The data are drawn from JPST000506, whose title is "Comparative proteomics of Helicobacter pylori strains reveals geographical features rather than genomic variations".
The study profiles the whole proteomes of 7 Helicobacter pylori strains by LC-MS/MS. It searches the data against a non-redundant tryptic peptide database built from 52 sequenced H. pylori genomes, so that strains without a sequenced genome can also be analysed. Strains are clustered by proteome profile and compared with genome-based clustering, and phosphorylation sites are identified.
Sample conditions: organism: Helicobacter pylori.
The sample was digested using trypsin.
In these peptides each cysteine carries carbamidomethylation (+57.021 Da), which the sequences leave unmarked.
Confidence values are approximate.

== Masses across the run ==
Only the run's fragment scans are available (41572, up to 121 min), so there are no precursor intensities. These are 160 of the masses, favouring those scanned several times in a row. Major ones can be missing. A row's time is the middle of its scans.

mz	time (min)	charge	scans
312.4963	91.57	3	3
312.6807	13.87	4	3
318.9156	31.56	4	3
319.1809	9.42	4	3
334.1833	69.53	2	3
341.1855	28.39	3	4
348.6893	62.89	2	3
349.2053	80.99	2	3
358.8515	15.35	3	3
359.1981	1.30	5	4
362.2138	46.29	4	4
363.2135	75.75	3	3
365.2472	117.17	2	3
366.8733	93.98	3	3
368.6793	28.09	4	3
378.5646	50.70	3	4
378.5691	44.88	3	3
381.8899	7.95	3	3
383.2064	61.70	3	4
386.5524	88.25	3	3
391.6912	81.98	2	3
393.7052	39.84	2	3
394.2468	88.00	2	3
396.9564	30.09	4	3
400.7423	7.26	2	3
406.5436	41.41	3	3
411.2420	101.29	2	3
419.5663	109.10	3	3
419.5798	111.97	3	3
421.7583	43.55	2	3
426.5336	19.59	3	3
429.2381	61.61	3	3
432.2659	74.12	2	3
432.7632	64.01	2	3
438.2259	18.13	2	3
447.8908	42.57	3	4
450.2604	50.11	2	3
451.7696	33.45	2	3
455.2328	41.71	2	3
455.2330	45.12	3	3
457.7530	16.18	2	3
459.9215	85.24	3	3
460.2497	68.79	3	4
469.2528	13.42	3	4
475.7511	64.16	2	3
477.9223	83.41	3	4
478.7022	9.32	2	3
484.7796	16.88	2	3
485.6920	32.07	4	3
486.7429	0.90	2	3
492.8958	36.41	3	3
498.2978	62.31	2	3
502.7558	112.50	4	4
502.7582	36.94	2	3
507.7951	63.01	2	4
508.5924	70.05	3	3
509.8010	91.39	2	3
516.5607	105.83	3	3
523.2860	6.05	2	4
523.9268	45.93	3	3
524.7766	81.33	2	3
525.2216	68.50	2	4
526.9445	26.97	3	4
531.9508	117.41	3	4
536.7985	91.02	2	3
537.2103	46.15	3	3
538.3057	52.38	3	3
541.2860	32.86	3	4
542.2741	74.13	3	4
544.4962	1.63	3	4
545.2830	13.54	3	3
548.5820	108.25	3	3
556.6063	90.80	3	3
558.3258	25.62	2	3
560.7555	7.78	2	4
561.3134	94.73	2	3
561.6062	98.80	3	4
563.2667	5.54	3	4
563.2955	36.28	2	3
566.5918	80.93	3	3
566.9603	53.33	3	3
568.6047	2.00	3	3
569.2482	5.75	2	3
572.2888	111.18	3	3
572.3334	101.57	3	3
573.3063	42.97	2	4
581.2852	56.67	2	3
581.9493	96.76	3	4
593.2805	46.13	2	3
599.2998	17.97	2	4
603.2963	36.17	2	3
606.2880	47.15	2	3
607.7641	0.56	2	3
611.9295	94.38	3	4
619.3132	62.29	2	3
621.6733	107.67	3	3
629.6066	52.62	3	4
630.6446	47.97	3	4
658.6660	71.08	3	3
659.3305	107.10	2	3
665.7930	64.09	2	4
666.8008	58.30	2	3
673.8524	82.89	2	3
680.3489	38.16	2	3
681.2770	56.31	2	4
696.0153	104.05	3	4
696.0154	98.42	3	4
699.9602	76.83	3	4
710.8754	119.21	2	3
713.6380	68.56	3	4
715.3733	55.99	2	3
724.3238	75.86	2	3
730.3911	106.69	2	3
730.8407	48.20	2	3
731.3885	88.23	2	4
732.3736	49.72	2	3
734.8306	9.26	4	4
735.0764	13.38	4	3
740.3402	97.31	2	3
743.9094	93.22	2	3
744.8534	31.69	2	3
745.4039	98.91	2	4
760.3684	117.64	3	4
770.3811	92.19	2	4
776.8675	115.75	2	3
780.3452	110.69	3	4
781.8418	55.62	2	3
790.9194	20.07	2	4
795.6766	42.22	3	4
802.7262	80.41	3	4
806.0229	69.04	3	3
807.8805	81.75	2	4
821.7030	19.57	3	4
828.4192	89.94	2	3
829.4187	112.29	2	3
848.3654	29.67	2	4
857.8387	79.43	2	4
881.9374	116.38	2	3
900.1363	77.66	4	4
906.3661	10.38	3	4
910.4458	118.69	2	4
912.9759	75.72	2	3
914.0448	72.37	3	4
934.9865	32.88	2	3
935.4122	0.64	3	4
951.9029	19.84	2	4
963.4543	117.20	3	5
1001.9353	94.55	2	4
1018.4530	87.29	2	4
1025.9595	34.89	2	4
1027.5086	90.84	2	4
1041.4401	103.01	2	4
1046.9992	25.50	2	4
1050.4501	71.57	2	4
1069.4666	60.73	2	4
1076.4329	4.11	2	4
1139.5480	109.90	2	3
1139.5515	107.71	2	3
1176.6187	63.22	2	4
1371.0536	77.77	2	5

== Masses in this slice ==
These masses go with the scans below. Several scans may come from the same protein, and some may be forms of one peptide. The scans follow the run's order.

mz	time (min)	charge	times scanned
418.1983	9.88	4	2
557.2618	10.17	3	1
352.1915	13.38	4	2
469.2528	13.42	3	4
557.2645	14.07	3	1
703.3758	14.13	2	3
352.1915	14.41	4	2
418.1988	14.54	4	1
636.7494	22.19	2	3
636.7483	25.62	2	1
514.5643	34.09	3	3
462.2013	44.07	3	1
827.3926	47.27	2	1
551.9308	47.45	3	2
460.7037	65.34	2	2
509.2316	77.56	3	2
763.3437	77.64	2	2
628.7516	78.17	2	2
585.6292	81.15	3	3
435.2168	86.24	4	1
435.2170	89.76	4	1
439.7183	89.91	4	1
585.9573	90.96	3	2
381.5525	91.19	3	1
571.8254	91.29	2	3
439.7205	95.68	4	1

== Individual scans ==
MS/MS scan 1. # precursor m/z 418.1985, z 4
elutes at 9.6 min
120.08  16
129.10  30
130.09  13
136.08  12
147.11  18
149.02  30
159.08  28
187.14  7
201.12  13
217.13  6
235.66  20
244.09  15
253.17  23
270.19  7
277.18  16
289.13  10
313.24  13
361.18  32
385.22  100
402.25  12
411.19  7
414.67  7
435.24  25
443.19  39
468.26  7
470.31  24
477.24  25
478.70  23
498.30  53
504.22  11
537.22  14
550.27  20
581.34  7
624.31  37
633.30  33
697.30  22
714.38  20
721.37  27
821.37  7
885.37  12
Match: LRDLTDAGMM(ox)DCKK
Certainty: probable, 95%
Assigned peaks: y1-H2O 129.10; y1-NH3 130.09; y1 147.11; internal-DAG 244.09; b2-NH3 253.17; b2 270.19; internal-CK 289.13; b3 385.22; y7-CH4SO^2 411.19; y6^2 414.67; y3 435.24; y7^2 443.19; a4 470.31; y8^2 478.70; b4 498.30; y4 550.27; b5-H2O 581.34; y5-CH4SO 633.30; y5 697.30; b6 714.38; y7-CH4SO 821.37; y7 885.37

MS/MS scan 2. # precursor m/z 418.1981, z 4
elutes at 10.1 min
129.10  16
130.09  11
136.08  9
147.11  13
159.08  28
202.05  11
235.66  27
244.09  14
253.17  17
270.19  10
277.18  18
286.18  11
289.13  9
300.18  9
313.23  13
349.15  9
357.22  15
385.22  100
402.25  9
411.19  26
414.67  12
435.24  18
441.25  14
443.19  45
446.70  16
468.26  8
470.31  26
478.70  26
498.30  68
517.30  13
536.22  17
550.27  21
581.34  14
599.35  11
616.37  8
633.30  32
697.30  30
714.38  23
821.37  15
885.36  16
The same precursor as scan 1. The peaks in common include that scan's y1, y3, y4, y5, y6^2, y7, y7^2 and y8^2.
Match: LRDLTDAGMM(ox)DCKK
Certainty: confident, 98%
Assigned peaks: y1-H2O 129.10; y1-NH3 130.09; y1 147.11; internal-DAG 244.09; b2-NH3 253.17; b2 270.19; internal-CK 289.13; b5^2 300.18; y5^2 349.15; a3 357.22; b3 385.22; y7-CH4SO^2 411.19; y6^2 414.67; y3 435.24; y7^2 443.19; y8-CH4SO^2 446.70; a4 470.31; y8^2 478.70; b4 498.30; y9^2 536.22; y4 550.27; b5-H2O 581.34; b5 599.35; y5-CH4SO 633.30; y5 697.30; b6 714.38; y7-CH4SO 821.37; y7 885.36

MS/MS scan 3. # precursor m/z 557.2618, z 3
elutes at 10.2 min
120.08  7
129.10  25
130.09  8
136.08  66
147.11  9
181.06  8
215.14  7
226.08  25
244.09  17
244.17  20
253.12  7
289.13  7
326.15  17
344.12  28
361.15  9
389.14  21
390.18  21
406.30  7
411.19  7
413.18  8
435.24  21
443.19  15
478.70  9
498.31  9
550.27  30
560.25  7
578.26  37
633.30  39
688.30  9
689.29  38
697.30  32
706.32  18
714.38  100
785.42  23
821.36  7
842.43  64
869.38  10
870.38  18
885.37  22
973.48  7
Same neutral mass as scan 2, in a different charge state and at about the same time. Shared peaks include scan 2's b6, y1, y3, y4, y5, y7, y7^2 and y8^2.
Match: LRDLTDAGMM(ox)DCKK
Certainty: confident, 98%
Assigned peaks: y1-H2O 129.10; y1-NH3 130.09; y1 147.11; internal-LT 215.14; internal-CK 289.13; y7-CH4SO^2 411.19; y3 435.24; y7^2 443.19; y8^2 478.70; b4 498.31; y4 550.27; y5-CH4SO 633.30; b12-H2O^2 689.29; y5 697.30; b6 714.38; b7 785.42; y7-CH4SO 821.36; b8 842.43; y7 885.37; b9 973.48
Probably co-isolated: ENYQSTHSF [z=2] - b2 244.09; y2 253.12; y3 390.18; y5 578.26; y6 706.32; y7 869.38

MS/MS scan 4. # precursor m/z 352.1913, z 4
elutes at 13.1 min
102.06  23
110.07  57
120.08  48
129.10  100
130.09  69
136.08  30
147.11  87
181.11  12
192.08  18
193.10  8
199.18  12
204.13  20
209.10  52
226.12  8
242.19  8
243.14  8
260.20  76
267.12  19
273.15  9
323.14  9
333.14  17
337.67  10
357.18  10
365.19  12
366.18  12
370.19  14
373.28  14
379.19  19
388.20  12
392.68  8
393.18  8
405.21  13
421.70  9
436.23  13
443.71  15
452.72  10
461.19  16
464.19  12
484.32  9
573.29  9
Match: AHNIHTTEELLK
Certainty: confident, 99%
Assigned peaks: immonium E 102.06; immonium H 110.07; y1-H2O 129.10; y1-NH3 130.09; y1 147.11; a2 181.11; b2 209.10; y2-H2O 242.19; y2 260.20; b3 323.14; b6^2 337.67; internal-HNI 365.19; y3 373.28; b7-H2O^2 379.19; b7^2 388.20; b4 436.23; b8-H2O^2 443.71; b8^2 452.72; internal-TTEE 461.19; y4-H2O 484.32; b5 573.29

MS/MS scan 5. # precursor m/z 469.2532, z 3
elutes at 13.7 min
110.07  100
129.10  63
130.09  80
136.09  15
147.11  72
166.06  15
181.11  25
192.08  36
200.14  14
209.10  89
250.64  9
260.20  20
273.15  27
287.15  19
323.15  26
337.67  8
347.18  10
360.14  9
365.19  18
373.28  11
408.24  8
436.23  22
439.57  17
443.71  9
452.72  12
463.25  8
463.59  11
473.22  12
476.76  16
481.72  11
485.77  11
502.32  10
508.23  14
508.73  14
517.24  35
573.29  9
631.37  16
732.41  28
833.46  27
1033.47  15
Same neutral mass as scan 4, at another charge. Shared peaks include scan 4's b3, b4, b5, b6^2, b8^2, y1, y2 and y3.
Match: AHNIHTTEELLK
Certainty: confident, 99%
Assigned peaks: immonium H 110.07; y1-H2O 129.10; y1-NH3 130.09; y1 147.11; a2 181.11; b2 209.10; y2 260.20; b5^2 287.15; b3 323.15; b6^2 337.67; internal-TEE 360.14; internal-HNI 365.19; y3 373.28; a4 408.24; b4 436.23; b8-H2O^2 443.71; b8^2 452.72; parent-H2O^3 463.25; parent-H2O^3 13C 463.59; internal-TEEL 473.22; y8-H2O^2 476.76; y8^2 485.77; y4 502.32; b9-H2O^2 508.23; b9-H2O^2 13C 508.73; b9^2 517.24; b5 573.29; y5 631.37; y6 732.41; y7 833.46; b9 1033.47

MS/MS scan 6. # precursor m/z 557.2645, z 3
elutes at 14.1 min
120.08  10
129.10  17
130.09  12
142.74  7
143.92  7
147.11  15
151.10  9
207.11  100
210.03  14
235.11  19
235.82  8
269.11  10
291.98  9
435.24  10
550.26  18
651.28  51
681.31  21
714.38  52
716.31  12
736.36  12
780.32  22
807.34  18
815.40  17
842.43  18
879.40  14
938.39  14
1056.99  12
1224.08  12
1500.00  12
Same neutral mass as scan 1, in a different charge state, but 4 min later. A modification may sit on another residue here, which would move the fragments between the two sites. Recurring here: scan 1's b6, y1, y3 and y4.
Match: LRDLTDAGM(ox)MDCKK
Certainty: likely, 80%
Lower-ranked matches: LRDLTDAGMM(ox)DCKK [unlikely, 10%]
Localization is not certain.
Assigned peaks (best match): y1-H2O 129.10; y1-NH3 130.09; y1 147.11; y3 435.24; y4 550.26; y5 681.31; b6 714.38; b8 842.43; y8-H2O 938.39

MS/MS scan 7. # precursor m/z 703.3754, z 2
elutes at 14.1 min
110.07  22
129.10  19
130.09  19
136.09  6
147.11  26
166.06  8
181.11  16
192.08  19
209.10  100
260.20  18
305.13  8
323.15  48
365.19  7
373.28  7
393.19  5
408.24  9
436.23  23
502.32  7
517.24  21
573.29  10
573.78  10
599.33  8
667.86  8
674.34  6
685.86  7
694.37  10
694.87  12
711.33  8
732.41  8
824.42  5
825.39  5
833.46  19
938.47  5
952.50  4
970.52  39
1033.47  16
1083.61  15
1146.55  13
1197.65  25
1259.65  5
Same neutral mass as scan 4, at another charge. The peaks in common include scan 4's b2, b3, b4, b5, y1, y2 and y3.
Match: AHNIHTTEELLK
Certainty: confident, 99%
Assigned peaks: immonium H 110.07; y1-H2O 129.10; y1-NH3 130.09; y1 147.11; a2 181.11; b2 209.10; y2 260.20; b3-H2O 305.13; b3 323.15; internal-HNI 365.19; y3 373.28; a4 408.24; b4 436.23; y4 502.32; b9^2 517.24; b5 573.29; b10^2 573.78; y10^2 599.33; y11^2 667.86; b6 674.34; parent-H2O^2 694.37; parent-NH3^2 694.87; y6 732.41; y7 833.46; y8-H2O 952.50; y8 970.52; b9 1033.47; y9 1083.61; b10 1146.55; y10 1197.65

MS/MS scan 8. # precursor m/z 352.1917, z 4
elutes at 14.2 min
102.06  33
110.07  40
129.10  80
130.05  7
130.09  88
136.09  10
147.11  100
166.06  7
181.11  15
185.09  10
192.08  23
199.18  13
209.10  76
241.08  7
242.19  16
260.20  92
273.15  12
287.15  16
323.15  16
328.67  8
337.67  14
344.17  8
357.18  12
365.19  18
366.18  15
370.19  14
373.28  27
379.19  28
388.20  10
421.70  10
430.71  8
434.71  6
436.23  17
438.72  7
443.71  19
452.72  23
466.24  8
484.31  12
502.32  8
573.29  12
The same neutral mass as scan 5, in a different charge state and at about the same time. Shared peaks include that scan's b5, b5^2, b6^2, b8^2, y1, y2, y3 and y4.
Match: AHNIHTTEELLK
Certainty: confident, 99%
Assigned peaks: immonium E 102.06; immonium H 110.07; y1-H2O 129.10; y1-NH3 130.09; y1 147.11; a2 181.11; b2 209.10; y2-H2O 242.19; y2 260.20; b5^2 287.15; b3 323.15; b6-H2O^2 328.67; b6^2 337.67; internal-HNI 365.19; y3 373.28; b7-H2O^2 379.19; b7^2 388.20; b4 436.23; b8-H2O^2 443.71; b8^2 452.72; internal-NIHT 466.24; y4-H2O 484.31; y4 502.32; b5 573.29

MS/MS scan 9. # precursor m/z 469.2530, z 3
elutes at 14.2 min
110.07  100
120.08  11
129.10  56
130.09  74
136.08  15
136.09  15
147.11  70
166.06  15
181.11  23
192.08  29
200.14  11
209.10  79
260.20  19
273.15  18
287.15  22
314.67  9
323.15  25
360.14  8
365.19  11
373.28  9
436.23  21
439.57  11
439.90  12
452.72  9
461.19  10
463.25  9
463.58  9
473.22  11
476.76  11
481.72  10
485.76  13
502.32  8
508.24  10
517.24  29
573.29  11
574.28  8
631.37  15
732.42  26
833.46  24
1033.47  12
The same neutral mass as scan 8, in a different charge state and at about the same time. The peaks in common include that scan's b4, b5, b5^2, b8^2, y1, y2, y3 and y4.
Match: AHNIHTTEELLK
Certainty: confident, 99%
Assigned peaks: immonium H 110.07; y1-H2O 129.10; y1-NH3 130.09; y1 147.11; a2 181.11; b2 209.10; y2 260.20; b5^2 287.15; b3 323.15; internal-TEE 360.14; internal-HNI 365.19; y3 373.28; b4 436.23; b8^2 452.72; internal-TTEE 461.19; parent-H2O^3 463.25; parent-H2O^3 13C 463.58; internal-TEEL 473.22; y8-H2O^2 476.76; y8^2 485.76; y4 502.32; b9-H2O^2 508.24; b9^2 517.24; b5 573.29; y5 631.37; y6 732.42; y7 833.46; b9 1033.47

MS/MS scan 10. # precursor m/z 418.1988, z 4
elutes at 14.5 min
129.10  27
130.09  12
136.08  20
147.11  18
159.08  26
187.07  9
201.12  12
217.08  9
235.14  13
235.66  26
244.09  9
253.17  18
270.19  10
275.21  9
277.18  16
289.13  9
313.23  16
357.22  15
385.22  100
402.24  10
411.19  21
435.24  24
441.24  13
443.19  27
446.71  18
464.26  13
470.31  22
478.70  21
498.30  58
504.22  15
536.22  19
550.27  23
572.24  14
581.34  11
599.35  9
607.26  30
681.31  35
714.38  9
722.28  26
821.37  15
Same precursor as scan 1, but 5 min later. A modification may sit on another residue here, which would move the fragments between the two sites. Shared peaks include that scan's b3, b4, b6, y1, y3, y4, y7^2 and y8^2.
Match: LRDLTDAGM(ox)MDCKK
Certainty: probable, 95%
Assigned peaks: y1-H2O 129.10; y1-NH3 130.09; y1 147.11; internal-DA-CO 159.08; internal-DA 187.07; internal-TD 217.08; internal-DAG 244.09; b2-NH3 253.17; b2 270.19; y2 275.21; internal-CK 289.13; a3 357.22; b3 385.22; y7-CH4SO^2 411.19; y3 435.24; y7^2 443.19; y8-CH4SO^2 446.71; a4 470.31; y8^2 478.70; b4 498.30; y9-CH4SO^2 504.22; y9^2 536.22; y4 550.27; b5-H2O 581.34; b5 599.35; y5 681.31; b6 714.38; y7-CH4SO 821.37

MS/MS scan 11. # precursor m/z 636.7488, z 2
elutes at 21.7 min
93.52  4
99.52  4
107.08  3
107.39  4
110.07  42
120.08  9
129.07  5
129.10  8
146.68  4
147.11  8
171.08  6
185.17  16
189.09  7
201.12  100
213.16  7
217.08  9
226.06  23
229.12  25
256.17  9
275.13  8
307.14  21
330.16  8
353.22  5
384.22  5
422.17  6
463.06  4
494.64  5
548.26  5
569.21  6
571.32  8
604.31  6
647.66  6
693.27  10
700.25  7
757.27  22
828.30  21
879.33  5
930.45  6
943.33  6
Match: DLTDAGMM(ox)DCK
Certainty: probable, 85%
Lower-ranked matches: DLTDAGM(ox)MDCK [unlikely, 15%]
Localization is not certain.
Assigned peaks (best match): internal-AG 129.07; y1-H2O 129.10; y1 147.11; internal-TD-CO 189.09; a2 201.12; internal-TD 217.08; b2 229.12; y2 307.14; b3 330.16; y3 422.17; y4 569.21; y6-CH4SO 693.27; y5 700.25; y6 757.27; y7 828.30; y8-CH4SO 879.33; y8 943.33

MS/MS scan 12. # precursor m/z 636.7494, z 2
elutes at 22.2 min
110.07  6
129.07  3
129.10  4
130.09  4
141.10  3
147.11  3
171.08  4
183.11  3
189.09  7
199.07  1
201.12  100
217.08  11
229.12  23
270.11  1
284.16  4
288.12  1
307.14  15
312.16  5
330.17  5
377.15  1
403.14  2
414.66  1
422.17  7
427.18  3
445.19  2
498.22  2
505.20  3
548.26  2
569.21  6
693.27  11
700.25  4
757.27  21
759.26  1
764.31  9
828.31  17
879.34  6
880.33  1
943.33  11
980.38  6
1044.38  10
Same precursor as scan 11. The peaks in common include that scan's y1, y2, y3, y4, y5, y6, y7 and y8.
Match: DLTDAGMM(ox)DCK
Certainty: probable, 95%
Assigned peaks: internal-AG 129.07; y1-H2O 129.10; y1-NH3 130.09; y1 147.11; internal-TD-CO 189.09; internal-TD-H2O 199.07; a2 201.12; internal-TD 217.08; b2 229.12; internal-TDA-H2O 270.11; internal-TDA 288.12; y2 307.14; b3-H2O 312.16; b3 330.17; y7^2 414.66; y3 422.17; b4-H2O 427.18; b4 445.19; b5-H2O 498.22; y4-CH4SO 505.20; y4 569.21; y6-CH4SO 693.27; y5 700.25; y6 757.27; y7-CH4SO 764.31; y7 828.31; y8-CH4SO 879.34; y8 943.33; y9-CH4SO 980.38; y9 1044.38

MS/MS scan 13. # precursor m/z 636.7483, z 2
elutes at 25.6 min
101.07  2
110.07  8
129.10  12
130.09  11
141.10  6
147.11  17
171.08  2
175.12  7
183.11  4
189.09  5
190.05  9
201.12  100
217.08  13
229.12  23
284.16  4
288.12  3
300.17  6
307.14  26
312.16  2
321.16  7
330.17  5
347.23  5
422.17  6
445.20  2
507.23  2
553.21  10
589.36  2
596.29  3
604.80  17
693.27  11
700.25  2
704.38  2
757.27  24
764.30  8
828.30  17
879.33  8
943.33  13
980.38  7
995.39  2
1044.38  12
The same precursor as scan 11, but 4 min later. A modification may sit on another residue here, which would move the fragments between the two sites. Shared peaks include that scan's b3, y1, y2, y3, y5, y6, y7 and y8.
Match: DLTDAGM(ox)MDCK
Certainty: probable, 95%
Assigned peaks: y1-H2O 129.10; y1-NH3 130.09; y1 147.11; internal-TD-CO 189.09; a2 201.12; internal-TD 217.08; b2 229.12; internal-TDA 288.12; y2 307.14; b3-H2O 312.16; b3 330.17; y3 422.17; b4 445.20; y4 553.21; y6-CH4SO 693.27; y5 700.25; y6 757.27; y7-CH4SO 764.30; y7 828.30; y8-CH4SO 879.33; y8 943.33; y9-CH4SO 980.38; y9 1044.38

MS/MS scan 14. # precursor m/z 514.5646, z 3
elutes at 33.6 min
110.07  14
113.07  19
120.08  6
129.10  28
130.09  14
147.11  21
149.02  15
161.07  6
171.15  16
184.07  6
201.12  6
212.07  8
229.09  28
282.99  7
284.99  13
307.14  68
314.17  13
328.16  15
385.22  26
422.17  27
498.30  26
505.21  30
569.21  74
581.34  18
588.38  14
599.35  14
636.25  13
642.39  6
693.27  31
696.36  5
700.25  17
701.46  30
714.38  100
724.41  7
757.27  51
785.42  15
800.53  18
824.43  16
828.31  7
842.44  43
Compared with scan 2, this peptide measures about 128.09 Da lighter. Shared peaks include that scan's b3, b4, b5, b6 and y1. Shifted by that mass: that scan's y3 to 307.14 (y2 here), y4 to 422.17 (y3 here), y5 to 569.21 (y4 here), y7 to 757.27 (y6 here).
Match: LRDLTDAGMM(ox)DCK
Certainty: probable, 90%
Lower-ranked matches: LRDLTDAGM(ox)MDCK [unlikely, 5%]
Localization is not certain.
Assigned peaks (best match): y1-H2O 129.10; y1-NH3 130.09; y1 147.11; y2 307.14; b3 385.22; y3 422.17; b4 498.30; y4-CH4SO 505.21; y4 569.21; b5-H2O 581.34; b5 599.35; y5-CH4SO 636.25; y6-CH4SO 693.27; b6-H2O 696.36; y5 700.25; b6 714.38; y6 757.27; b7 785.42; b8-H2O 824.43; y7 828.31; b8 842.44

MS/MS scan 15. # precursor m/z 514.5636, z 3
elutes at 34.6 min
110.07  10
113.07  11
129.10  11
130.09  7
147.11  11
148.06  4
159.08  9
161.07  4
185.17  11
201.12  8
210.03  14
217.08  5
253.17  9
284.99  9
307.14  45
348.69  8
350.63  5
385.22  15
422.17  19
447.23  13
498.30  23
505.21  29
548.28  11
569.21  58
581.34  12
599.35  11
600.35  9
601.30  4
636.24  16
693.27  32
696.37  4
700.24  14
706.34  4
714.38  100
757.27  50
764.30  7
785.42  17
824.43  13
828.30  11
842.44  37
Same precursor as scan 14. The peaks in common include scan 14's b8, y1, y2, y3, y4, y5, y6 and y7.
Match: LRDLTDAGMM(ox)DCK
Certainty: probable, 95%
Lower-ranked matches: LRDLTDAGM(ox)MDCK [unlikely, 5%]
Localization is not certain.
Assigned peaks (best match): y1-H2O 129.10; y1-NH3 130.09; y1 147.11; internal-TD 217.08; b2-NH3 253.17; y2 307.14; b6-H2O^2 348.69; y5^2 350.63; b3 385.22; y3 422.17; b4 498.30; y4-CH4SO 505.21; y4 569.21; b5-H2O 581.34; b5 599.35; y5-CH4SO 636.24; y6-CH4SO 693.27; b6-H2O 696.37; y5 700.24; b6 714.38; y6 757.27; y7-CH4SO 764.30; b7 785.42; b8-H2O 824.43; y7 828.30; b8 842.44

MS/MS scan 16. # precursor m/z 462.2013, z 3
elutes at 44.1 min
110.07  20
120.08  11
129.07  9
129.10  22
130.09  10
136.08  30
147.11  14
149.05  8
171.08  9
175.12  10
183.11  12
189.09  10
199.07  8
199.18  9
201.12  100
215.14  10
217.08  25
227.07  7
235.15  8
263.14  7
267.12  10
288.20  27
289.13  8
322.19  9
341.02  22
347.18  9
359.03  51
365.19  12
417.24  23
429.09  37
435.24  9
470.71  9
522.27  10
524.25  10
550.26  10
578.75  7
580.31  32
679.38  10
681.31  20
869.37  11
Compared with scan 12, the neutral mass is about 112.10 Da heavier. Recurring here: that scan's y1. Moved by the same mass, divided by the ion's charge: that scan's y4 to 681.31 (y5 here), y6 to 869.37 (y7 here), y7^2 to 470.71 (y8^2 here).
Match: DLTDAGMMDCKK
Certainty: confident, 99%
Assigned peaks: y1-H2O 129.10; y1-NH3 130.09; y1 147.11; a2 201.12; y3 435.24; y8^2 470.71; y4 550.26; y10^2 578.75; y5 681.31; y7 869.37

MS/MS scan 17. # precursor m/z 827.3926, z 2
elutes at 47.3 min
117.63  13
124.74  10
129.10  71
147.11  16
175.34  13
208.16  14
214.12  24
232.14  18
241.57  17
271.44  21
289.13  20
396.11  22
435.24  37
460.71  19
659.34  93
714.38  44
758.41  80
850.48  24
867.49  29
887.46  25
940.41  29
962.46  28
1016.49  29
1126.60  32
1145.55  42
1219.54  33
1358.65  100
Against scan 2, the neutral mass is about 15.99 Da lighter. Shared peaks include scan 2's b6, y1 and y3.
Match: LRDLTDAGMMDCKK
Certainty: possible, 60%
Assigned peaks: y1-H2O 129.10; y1 147.11; y3 435.24; b6 714.38; y8 940.41; b11 1219.54

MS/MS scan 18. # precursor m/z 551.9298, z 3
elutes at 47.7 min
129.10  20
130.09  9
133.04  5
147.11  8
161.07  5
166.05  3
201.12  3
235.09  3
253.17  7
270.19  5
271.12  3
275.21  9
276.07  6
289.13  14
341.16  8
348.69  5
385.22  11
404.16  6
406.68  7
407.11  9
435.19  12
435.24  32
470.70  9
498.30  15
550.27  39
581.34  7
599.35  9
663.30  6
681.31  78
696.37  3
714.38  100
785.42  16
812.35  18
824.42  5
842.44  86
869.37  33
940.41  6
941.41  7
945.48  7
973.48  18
Relative to scan 2, this peptide measures about 16.00 Da lighter. The peaks in common include scan 2's b2, b3, b4, b5, b6, y1, y3 and y4. Shifted by that mass, divided by the ion's charge: scan 2's y5 to 681.31, y5^2 to 341.16, y6^2 to 406.68, y7 to 869.37, y7^2 to 435.19.
Match: LRDLTDAGMMDCKK
Certainty: confident, 99%
Assigned peaks: y1-H2O 129.10; y1-NH3 130.09; immonium C(cam) 133.04; y1 147.11; b2-NH3 253.17; b2 270.19; y2 275.21; internal-DC 276.07; internal-CK 289.13; y5^2 341.16; b6-H2O^2 348.69; b3 385.22; internal-DCK 404.16; y6^2 406.68; internal-MDC 407.11; y7^2 435.19; y3 435.24; y8^2 470.70; b4 498.30; y4 550.27; b5-H2O 581.34; b5 599.35; y5 681.31; b6-H2O 696.37; b6 714.38; b7 785.42; y6 812.35; b8-H2O 824.42; b8 842.44; y7 869.37; y8 940.41; y8 13C 941.41; a9 945.48; b9 973.48

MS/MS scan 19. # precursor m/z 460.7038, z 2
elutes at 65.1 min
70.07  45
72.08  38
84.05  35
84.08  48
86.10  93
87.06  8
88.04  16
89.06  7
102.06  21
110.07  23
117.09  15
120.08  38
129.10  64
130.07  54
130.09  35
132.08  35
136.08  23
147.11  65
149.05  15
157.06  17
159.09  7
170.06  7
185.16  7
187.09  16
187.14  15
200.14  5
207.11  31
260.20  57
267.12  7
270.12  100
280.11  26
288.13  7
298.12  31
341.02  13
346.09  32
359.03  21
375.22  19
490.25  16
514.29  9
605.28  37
Match: EWDDDLK
Certainty: confident, 99%
Assigned peaks: immonium E-H2O 84.05; immonium K-NH3 84.08; immonium L/I 86.10; immonium D 88.04; a1 102.06; y1-H2O 129.10; y1-NH3 130.09; y1 147.11; immonium W 159.09; y2 260.20; a2 288.13; b2-H2O 298.12; internal-DDD 346.09; y3 375.22; y4 490.25; y5 605.28

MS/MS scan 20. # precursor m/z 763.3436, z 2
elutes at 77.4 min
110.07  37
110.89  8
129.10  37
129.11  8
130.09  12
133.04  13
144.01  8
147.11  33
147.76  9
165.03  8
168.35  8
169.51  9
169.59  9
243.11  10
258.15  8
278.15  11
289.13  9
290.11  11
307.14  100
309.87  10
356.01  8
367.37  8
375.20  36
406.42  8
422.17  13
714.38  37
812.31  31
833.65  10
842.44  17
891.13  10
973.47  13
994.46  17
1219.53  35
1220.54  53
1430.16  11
Compared with scan 15, this peptide measures about 16.00 Da lighter. Shared peaks include scan 15's b6, b8, y1, y2 and y3. Moved by the same mass: that scan's y7 to 812.31.
Match: LRDLTDAGMMDCK
Certainty: confident, 99%
Assigned peaks: y1-H2O 129.10; y1-NH3 130.09; immonium C(cam) 133.04; y1 147.11; y2-H2O 289.13; y2-NH3 290.11; y2 307.14; y3 422.17; b6 714.38; y7 812.31; b8 842.44; b9 973.47; b11 1219.53

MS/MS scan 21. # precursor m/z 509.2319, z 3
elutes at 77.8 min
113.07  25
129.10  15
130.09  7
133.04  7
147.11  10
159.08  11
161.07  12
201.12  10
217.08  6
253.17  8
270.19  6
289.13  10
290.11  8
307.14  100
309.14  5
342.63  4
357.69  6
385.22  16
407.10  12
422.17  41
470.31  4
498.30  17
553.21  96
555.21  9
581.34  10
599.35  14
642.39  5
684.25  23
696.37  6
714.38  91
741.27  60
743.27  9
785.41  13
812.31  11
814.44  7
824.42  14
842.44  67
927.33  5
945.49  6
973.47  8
Same neutral mass as scan 20, at another charge and at about the same time. Recurring here: scan 20's b6, b8, b9, y1, y2, y3 and y7.
Match: LRDLTDAGMMDCK
Certainty: confident, 99%
Assigned peaks: y1-H2O 129.10; y1-NH3 130.09; immonium C(cam) 133.04; y1 147.11; internal-TD 217.08; b2-NH3 253.17; b2 270.19; y2-H2O 289.13; y2-NH3 290.11; y2 307.14; y5^2 342.63; b6^2 357.69; b3 385.22; internal-MDC 407.10; y3 422.17; a4 470.31; b4 498.30; y4 553.21; b5-H2O 581.34; b5 599.35; y5 684.25; b6-H2O 696.37; b6 714.38; y6 741.27; b7 785.41; y7 812.31; a8 814.44; b8-H2O 824.42; b8 842.44; y8 927.33; a9 945.49; b9 973.47

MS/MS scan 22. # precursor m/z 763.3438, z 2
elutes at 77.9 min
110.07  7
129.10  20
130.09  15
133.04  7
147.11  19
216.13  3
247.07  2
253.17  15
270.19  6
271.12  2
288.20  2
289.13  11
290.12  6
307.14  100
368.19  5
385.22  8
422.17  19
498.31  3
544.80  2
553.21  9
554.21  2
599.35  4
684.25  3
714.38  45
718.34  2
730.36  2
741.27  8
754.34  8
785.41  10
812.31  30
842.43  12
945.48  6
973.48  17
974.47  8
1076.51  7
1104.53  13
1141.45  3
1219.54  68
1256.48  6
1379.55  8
Same precursor as scan 20. Shared peaks include scan 20's b6, b8, b9, b11, y1, y2, y3 and y7.
Match: LRDLTDAGMMDCK
Certainty: confident, 99%
Assigned peaks: y1-H2O 129.10; y1-NH3 130.09; immonium C(cam) 133.04; y1 147.11; internal-MD 247.07; b2-NH3 253.17; b2 270.19; y2-H2O 289.13; y2-NH3 290.12; y2 307.14; b3-NH3 368.19; b3 385.22; y3 422.17; b4 498.31; y4 553.21; b5 599.35; y5 684.25; b6 714.38; y6 741.27; parent-H2O^2 754.34; b7 785.41; y7 812.31; b8 842.43; a9 945.48; b9 973.48; b10 1104.53; b11 1219.54

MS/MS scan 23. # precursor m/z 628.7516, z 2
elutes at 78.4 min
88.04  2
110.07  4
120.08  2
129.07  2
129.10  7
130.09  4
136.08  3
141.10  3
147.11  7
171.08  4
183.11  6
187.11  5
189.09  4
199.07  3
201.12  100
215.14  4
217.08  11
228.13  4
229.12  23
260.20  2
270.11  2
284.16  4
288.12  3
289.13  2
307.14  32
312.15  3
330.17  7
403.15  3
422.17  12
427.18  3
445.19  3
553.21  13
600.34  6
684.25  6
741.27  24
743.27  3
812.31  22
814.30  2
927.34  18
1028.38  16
Against scan 13, the neutral mass is about 15.99 Da lighter. Recurring here: that scan's b2, b3, b4, y1, y2, y3 and y4. Shifted by that mass: scan 13's y5 to 684.25, y6 to 741.27, y7 to 812.31, y8 to 927.34, y9 to 1028.38.
Match: DLTDAGMMDCK
Certainty: confident, 99%
Assigned peaks: a1 88.04; internal-AG 129.07; y1-H2O 129.10; y1-NH3 130.09; y1 147.11; internal-TD-CO 189.09; internal-TD-H2O 199.07; a2 201.12; internal-LT 215.14; internal-TD 217.08; b2 229.12; internal-TDA-H2O 270.11; internal-TDA 288.12; y2-H2O 289.13; y2 307.14; b3-H2O 312.15; b3 330.17; y3 422.17; b4-H2O 427.18; b4 445.19; y4 553.21; y5 684.25; y6 741.27; y7 812.31; y8 927.34; y9 1028.38

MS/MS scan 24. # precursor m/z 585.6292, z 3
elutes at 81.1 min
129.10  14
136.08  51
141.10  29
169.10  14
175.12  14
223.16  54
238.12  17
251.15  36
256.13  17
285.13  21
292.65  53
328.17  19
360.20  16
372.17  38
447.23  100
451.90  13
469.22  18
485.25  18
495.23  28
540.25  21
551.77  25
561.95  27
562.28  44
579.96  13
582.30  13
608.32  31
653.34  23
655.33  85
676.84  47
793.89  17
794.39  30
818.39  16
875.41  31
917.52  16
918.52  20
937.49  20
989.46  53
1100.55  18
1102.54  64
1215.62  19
Match: APSFHIINGYAHSNAR
Certainty: confident, 99%
Assigned peaks: immonium Y 136.08; a2 141.10; b2 169.10; y1 175.12; internal-HI-CO 223.16; b3-H2O 238.12; internal-HI 251.15; b3 256.13; internal-FH 285.13; y5^2 292.65; y6^2 328.17; y3 360.20; internal-SFH 372.17; y4 447.23; internal-PSFH 469.22; internal-SFHI 485.25; y9^2 495.23; b5 540.25; y10^2 551.77; y15^3 561.95; y15^3 13C 562.28; parent-NH3^3 579.96; internal-PSFHI 582.30; y11^2 608.32; b6 653.34; y6 655.33; y12^2 676.84; y14^2 793.89; y14^2 13C 794.39; y7 818.39; y8 875.41; b9 937.49; y9 989.46; b10 1100.55; y10 1102.54; y11 1215.62

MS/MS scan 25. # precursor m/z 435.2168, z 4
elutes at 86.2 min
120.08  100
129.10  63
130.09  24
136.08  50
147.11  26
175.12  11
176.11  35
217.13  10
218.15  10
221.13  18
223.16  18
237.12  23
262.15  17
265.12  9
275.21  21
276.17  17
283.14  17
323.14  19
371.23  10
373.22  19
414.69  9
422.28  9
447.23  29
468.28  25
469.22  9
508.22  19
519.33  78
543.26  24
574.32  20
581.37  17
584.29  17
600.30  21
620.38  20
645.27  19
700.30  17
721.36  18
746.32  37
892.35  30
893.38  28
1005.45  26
Match: APSFHIIN(-nh3)GYAHSNAR
Certainty: unlikely, 35%
Assigned peaks: immonium F 120.08; immonium Y 136.08; y1 175.12; y4 447.23; internal-PSFH 469.22; y10^2 543.26; y5 584.29

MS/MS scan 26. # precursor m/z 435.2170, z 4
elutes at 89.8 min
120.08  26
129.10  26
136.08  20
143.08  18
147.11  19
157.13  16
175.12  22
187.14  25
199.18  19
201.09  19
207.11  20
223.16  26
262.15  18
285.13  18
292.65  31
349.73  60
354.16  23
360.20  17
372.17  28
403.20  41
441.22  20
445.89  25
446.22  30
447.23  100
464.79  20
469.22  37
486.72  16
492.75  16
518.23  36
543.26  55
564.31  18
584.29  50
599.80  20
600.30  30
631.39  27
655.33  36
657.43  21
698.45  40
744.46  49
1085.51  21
Against scan 24, this peptide measures about 17.03 Da lighter. The peaks in common include that scan's y1, y3, y4, y5^2 and y6. Shifted by that mass, divided by the ion's charge: that scan's y9^2 to 486.72, y10 to 1085.51, y10^2 to 543.26, y11^2 to 599.80.
Match: APSFHIIN(-nh3)GYAHSNAR
Certainty: likely, 70%
Assigned peaks: immonium F 120.08; immonium Y 136.08; y1 175.12; internal-FH 285.13; y5^2 292.65; internal-SFH-H2O 354.16; y3 360.20; internal-SFH 372.17; b4 403.20; y12^3 445.89; y12^3 13C 446.22; y4 447.23; internal-PSFH 469.22; y9^2 486.72; y10^2 543.26; y5 584.29; y11^2 599.80; y6 655.33; y10 1085.51

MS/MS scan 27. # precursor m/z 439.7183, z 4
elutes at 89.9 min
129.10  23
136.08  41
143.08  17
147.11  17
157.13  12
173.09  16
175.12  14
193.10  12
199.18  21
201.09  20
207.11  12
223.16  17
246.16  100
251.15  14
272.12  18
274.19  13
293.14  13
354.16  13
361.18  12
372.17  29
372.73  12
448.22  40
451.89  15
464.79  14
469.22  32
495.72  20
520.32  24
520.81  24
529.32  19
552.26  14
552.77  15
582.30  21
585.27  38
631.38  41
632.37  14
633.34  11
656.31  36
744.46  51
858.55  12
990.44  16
Relative to scan 24, this peptide measures about 0.98 Da heavier. Shared peaks include scan 24's y1. Shifted by that mass, divided by the ion's charge: scan 24's y3 to 361.18, y4 to 448.22, y5^2 to 293.14, y6 to 656.31, y9 to 990.44.
Match: APSFHIINGYAHSN(deam)AR
Certainty: confident, 99%
Assigned peaks: immonium Y 136.08; y1 175.12; y2 246.16; y5^2 293.14; internal-SFH-H2O 354.16; y3 361.18; internal-SFH 372.17; y4 448.22; y12^3 451.89; internal-PSFH 469.22; y9^2 495.72; y10^2 552.26; y10^2 13C 552.77; internal-PSFHI 582.30; y5 585.27; y6 656.31; y9 990.44

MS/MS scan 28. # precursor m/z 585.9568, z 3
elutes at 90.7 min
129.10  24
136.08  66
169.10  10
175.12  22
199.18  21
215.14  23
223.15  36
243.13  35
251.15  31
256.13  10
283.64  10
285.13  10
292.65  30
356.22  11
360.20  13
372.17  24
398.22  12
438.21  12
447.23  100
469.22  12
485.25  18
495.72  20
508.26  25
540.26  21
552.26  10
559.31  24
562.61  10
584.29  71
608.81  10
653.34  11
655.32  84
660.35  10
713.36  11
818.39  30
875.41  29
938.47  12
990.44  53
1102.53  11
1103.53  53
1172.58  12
The same neutral mass as scan 27, at another charge. A modification may sit on another residue here, which would move the fragments between the two sites. Recurring here: that scan's y1, y9, y9^2 and y10^2.
Match: APSFHIIN(deam)GYAHSNAR
Certainty: confident, 99%
Assigned peaks: immonium Y 136.08; b2 169.10; y1 175.12; internal-HI-CO 223.15; internal-HI 251.15; b3 256.13; y5-H2O^2 283.64; internal-FH 285.13; y5^2 292.65; y3 360.20; internal-SFH 372.17; internal-FHI 398.22; y8^2 438.21; y4 447.23; internal-PSFH 469.22; internal-SFHI 485.25; y9^2 495.72; b5 540.26; y10^2 552.26; y5 584.29; y11^2 608.81; b6 653.34; y6 655.32; y7 818.39; y8 875.41; b9 938.47; y9 990.44; y10 1103.53; b11 1172.58

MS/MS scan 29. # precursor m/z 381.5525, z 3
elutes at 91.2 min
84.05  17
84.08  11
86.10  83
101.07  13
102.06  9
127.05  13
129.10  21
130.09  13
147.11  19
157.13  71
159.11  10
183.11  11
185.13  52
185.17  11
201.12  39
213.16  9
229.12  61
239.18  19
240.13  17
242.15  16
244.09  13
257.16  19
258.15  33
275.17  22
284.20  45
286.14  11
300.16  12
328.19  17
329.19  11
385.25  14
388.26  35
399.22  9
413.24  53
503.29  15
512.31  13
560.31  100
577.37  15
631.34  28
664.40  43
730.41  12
Match: ALVEVAGDLQK
Certainty: confident, 99%
Assigned peaks: immonium E-H2O 84.05; immonium K-NH3 84.08; immonium L/I 86.10; immonium Q 101.07; immonium E 102.06; y1-H2O 129.10; y1-NH3 130.09; y1 147.11; a2 157.13; b2 185.13; internal-LV-CO 185.17; internal-VE-CO 201.12; internal-LV 213.16; internal-VE 229.12; internal-LQ 242.15; internal-AGD 244.09; y2-H2O 257.16; y2-NH3 258.15; y2 275.17; b3 284.20; internal-GDL 286.14; internal-EVA 300.16; internal-VEV 328.19; a4 385.25; y3 388.26; internal-VEVA 399.22; b4 413.24; y4 503.29; b5 512.31; y5 560.31; y6 631.34; y7 730.41

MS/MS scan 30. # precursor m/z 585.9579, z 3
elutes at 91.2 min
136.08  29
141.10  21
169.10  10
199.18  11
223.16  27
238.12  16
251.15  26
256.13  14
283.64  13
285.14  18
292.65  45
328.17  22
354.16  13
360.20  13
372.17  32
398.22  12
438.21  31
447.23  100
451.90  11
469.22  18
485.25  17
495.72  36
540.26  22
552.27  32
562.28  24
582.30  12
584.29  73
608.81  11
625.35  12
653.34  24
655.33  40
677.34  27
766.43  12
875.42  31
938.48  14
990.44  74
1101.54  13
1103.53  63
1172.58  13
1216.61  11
Same precursor as scan 28. Recurring here: that scan's y6, y8, y8^2, y9, y9^2, y10, y10^2 and y11^2.
Match: APSFHIIN(deam)GYAHSNAR
Certainty: confident, 99%
Assigned peaks: immonium Y 136.08; a2 141.10; b2 169.10; internal-HI-CO 223.16; b3-H2O 238.12; internal-HI 251.15; b3 256.13; y5-H2O^2 283.64; internal-FH 285.14; y5^2 292.65; y6^2 328.17; internal-SFH-H2O 354.16; y3 360.20; internal-SFH 372.17; internal-FHI 398.22; y8^2 438.21; y4 447.23; internal-PSFH 469.22; internal-SFHI 485.25; y9^2 495.72; b5 540.26; y10^2 552.27; y15^3 562.28; internal-PSFHI 582.30; y5 584.29; y11^2 608.81; a6 625.35; b6 653.34; y6 655.33; y12^2 677.34; b7 766.43; y8 875.42; b9 938.48; y9 990.44; b10 1101.54; y10 1103.53; b11 1172.58; y11 1216.61

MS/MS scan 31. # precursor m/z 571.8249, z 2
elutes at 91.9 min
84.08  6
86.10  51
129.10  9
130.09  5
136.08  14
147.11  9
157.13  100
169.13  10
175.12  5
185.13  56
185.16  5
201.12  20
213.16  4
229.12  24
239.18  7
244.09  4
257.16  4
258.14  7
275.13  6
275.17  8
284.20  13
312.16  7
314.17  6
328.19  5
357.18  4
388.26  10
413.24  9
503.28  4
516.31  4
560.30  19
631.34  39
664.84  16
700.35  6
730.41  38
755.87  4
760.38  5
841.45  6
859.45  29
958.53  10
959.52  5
Same neutral mass as scan 29, in a different charge state. Shared peaks include that scan's b4, y1, y2, y3, y4, y5, y6 and y7.
Match: ALVEVAGDLQK
Certainty: confident, 99%
Assigned peaks: immonium K-NH3 84.08; immonium L/I 86.10; y1-H2O 129.10; y1-NH3 130.09; y1 147.11; a2 157.13; b2 185.13; internal-LV-CO 185.16; internal-VE-CO 201.12; internal-LV 213.16; internal-VE 229.12; internal-AGD 244.09; y2-H2O 257.16; y2-NH3 258.14; y2 275.17; b3 284.20; internal-VEV 328.19; internal-DLQ 357.18; y3 388.26; b4 413.24; y4 503.28; y5 560.30; y6 631.34; y7 730.41; y8-H2O 841.45; y8 859.45; y9 958.53

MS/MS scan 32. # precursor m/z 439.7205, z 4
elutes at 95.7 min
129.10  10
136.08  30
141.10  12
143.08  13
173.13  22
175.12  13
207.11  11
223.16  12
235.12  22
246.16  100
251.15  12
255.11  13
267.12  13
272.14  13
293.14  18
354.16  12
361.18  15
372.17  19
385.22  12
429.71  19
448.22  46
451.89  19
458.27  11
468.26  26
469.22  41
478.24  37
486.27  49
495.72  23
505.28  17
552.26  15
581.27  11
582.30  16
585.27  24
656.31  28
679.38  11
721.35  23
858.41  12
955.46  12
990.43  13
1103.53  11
The same neutral mass as scan 30, in a different charge state, but 4 min later. A modification may sit on another residue here, which would move the fragments between the two sites. Recurring here: that scan's y9, y9^2, y10 and y10^2.
Match: APSFHIINGYAHSN(deam)AR
Certainty: confident, 99%
Assigned peaks: immonium Y 136.08; a2 141.10; y1 175.12; internal-HI-CO 223.16; y2 246.16; internal-HI 251.15; y5^2 293.14; internal-SFH-H2O 354.16; y3 361.18; internal-SFH 372.17; y4 448.22; y12^3 451.89; internal-PSFH 469.22; y9^2 495.72; y10^2 552.26; internal-PSFHI 582.30; y5 585.27; y6 656.31; y9 990.43; y10 1103.53

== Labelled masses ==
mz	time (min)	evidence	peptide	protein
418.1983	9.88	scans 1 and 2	LRDLTDAGMM(ox)DCKK	tsf
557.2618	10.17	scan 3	LRDLTDAGMM(ox)DCKK	tsf
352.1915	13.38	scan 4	AHNIHTTEELLK	tsf
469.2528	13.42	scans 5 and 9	AHNIHTTEELLK	tsf
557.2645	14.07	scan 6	LRDLTDAGM(ox)MDCKK (site uncertain)	tsf
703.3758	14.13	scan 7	AHNIHTTEELLK	tsf
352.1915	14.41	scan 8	AHNIHTTEELLK	tsf
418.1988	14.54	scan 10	LRDLTDAGM(ox)MDCKK	tsf
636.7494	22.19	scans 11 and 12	DLTDAGMM(ox)DCK	tsf
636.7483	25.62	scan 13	DLTDAGM(ox)MDCK	tsf
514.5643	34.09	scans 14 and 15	LRDLTDAGMM(ox)DCK (site uncertain)	tsf
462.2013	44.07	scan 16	DLTDAGMMDCKK	tsf
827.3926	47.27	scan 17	LRDLTDAGMMDCKK (uncertain)	tsf, if the peptide is right
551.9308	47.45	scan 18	LRDLTDAGMMDCKK	tsf
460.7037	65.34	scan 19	EWDDDLK	a variant or close relative of tsf
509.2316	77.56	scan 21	LRDLTDAGMMDCK	tsf
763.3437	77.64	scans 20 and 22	LRDLTDAGMMDCK	tsf
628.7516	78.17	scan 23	DLTDAGMMDCK	tsf
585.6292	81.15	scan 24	APSFHIINGYAHSNAR	tsf
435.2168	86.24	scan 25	APSFHIIN(-nh3)GYAHSNAR (only a guess)	tsf, if the peptide is right
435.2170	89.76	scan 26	APSFHIIN(-nh3)GYAHSNAR (uncertain)	tsf, if the peptide is right
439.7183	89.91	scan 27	APSFHIINGYAHSN(deam)AR	tsf
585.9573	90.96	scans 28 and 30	APSFHIIN(deam)GYAHSNAR	tsf
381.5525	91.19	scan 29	ALVEVAGDLQK	tsf
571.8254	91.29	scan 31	ALVEVAGDLQK	tsf
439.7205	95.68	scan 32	APSFHIINGYAHSN(deam)AR	tsf

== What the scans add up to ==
- Scans 1, 2, 3, 4, 5, 6, 7, 8, 9, 10, 11, 12, 13, 14, 15, 16, 18, 19, 20, 21, 22, 23, 24, 27, 28, 29, 30, 31 and 32: 8 peptides of Elongation factor Ts (tsf, A0AAE7P6B7) or of its close relatives. Scans 17, 25 and 26 may belong here too.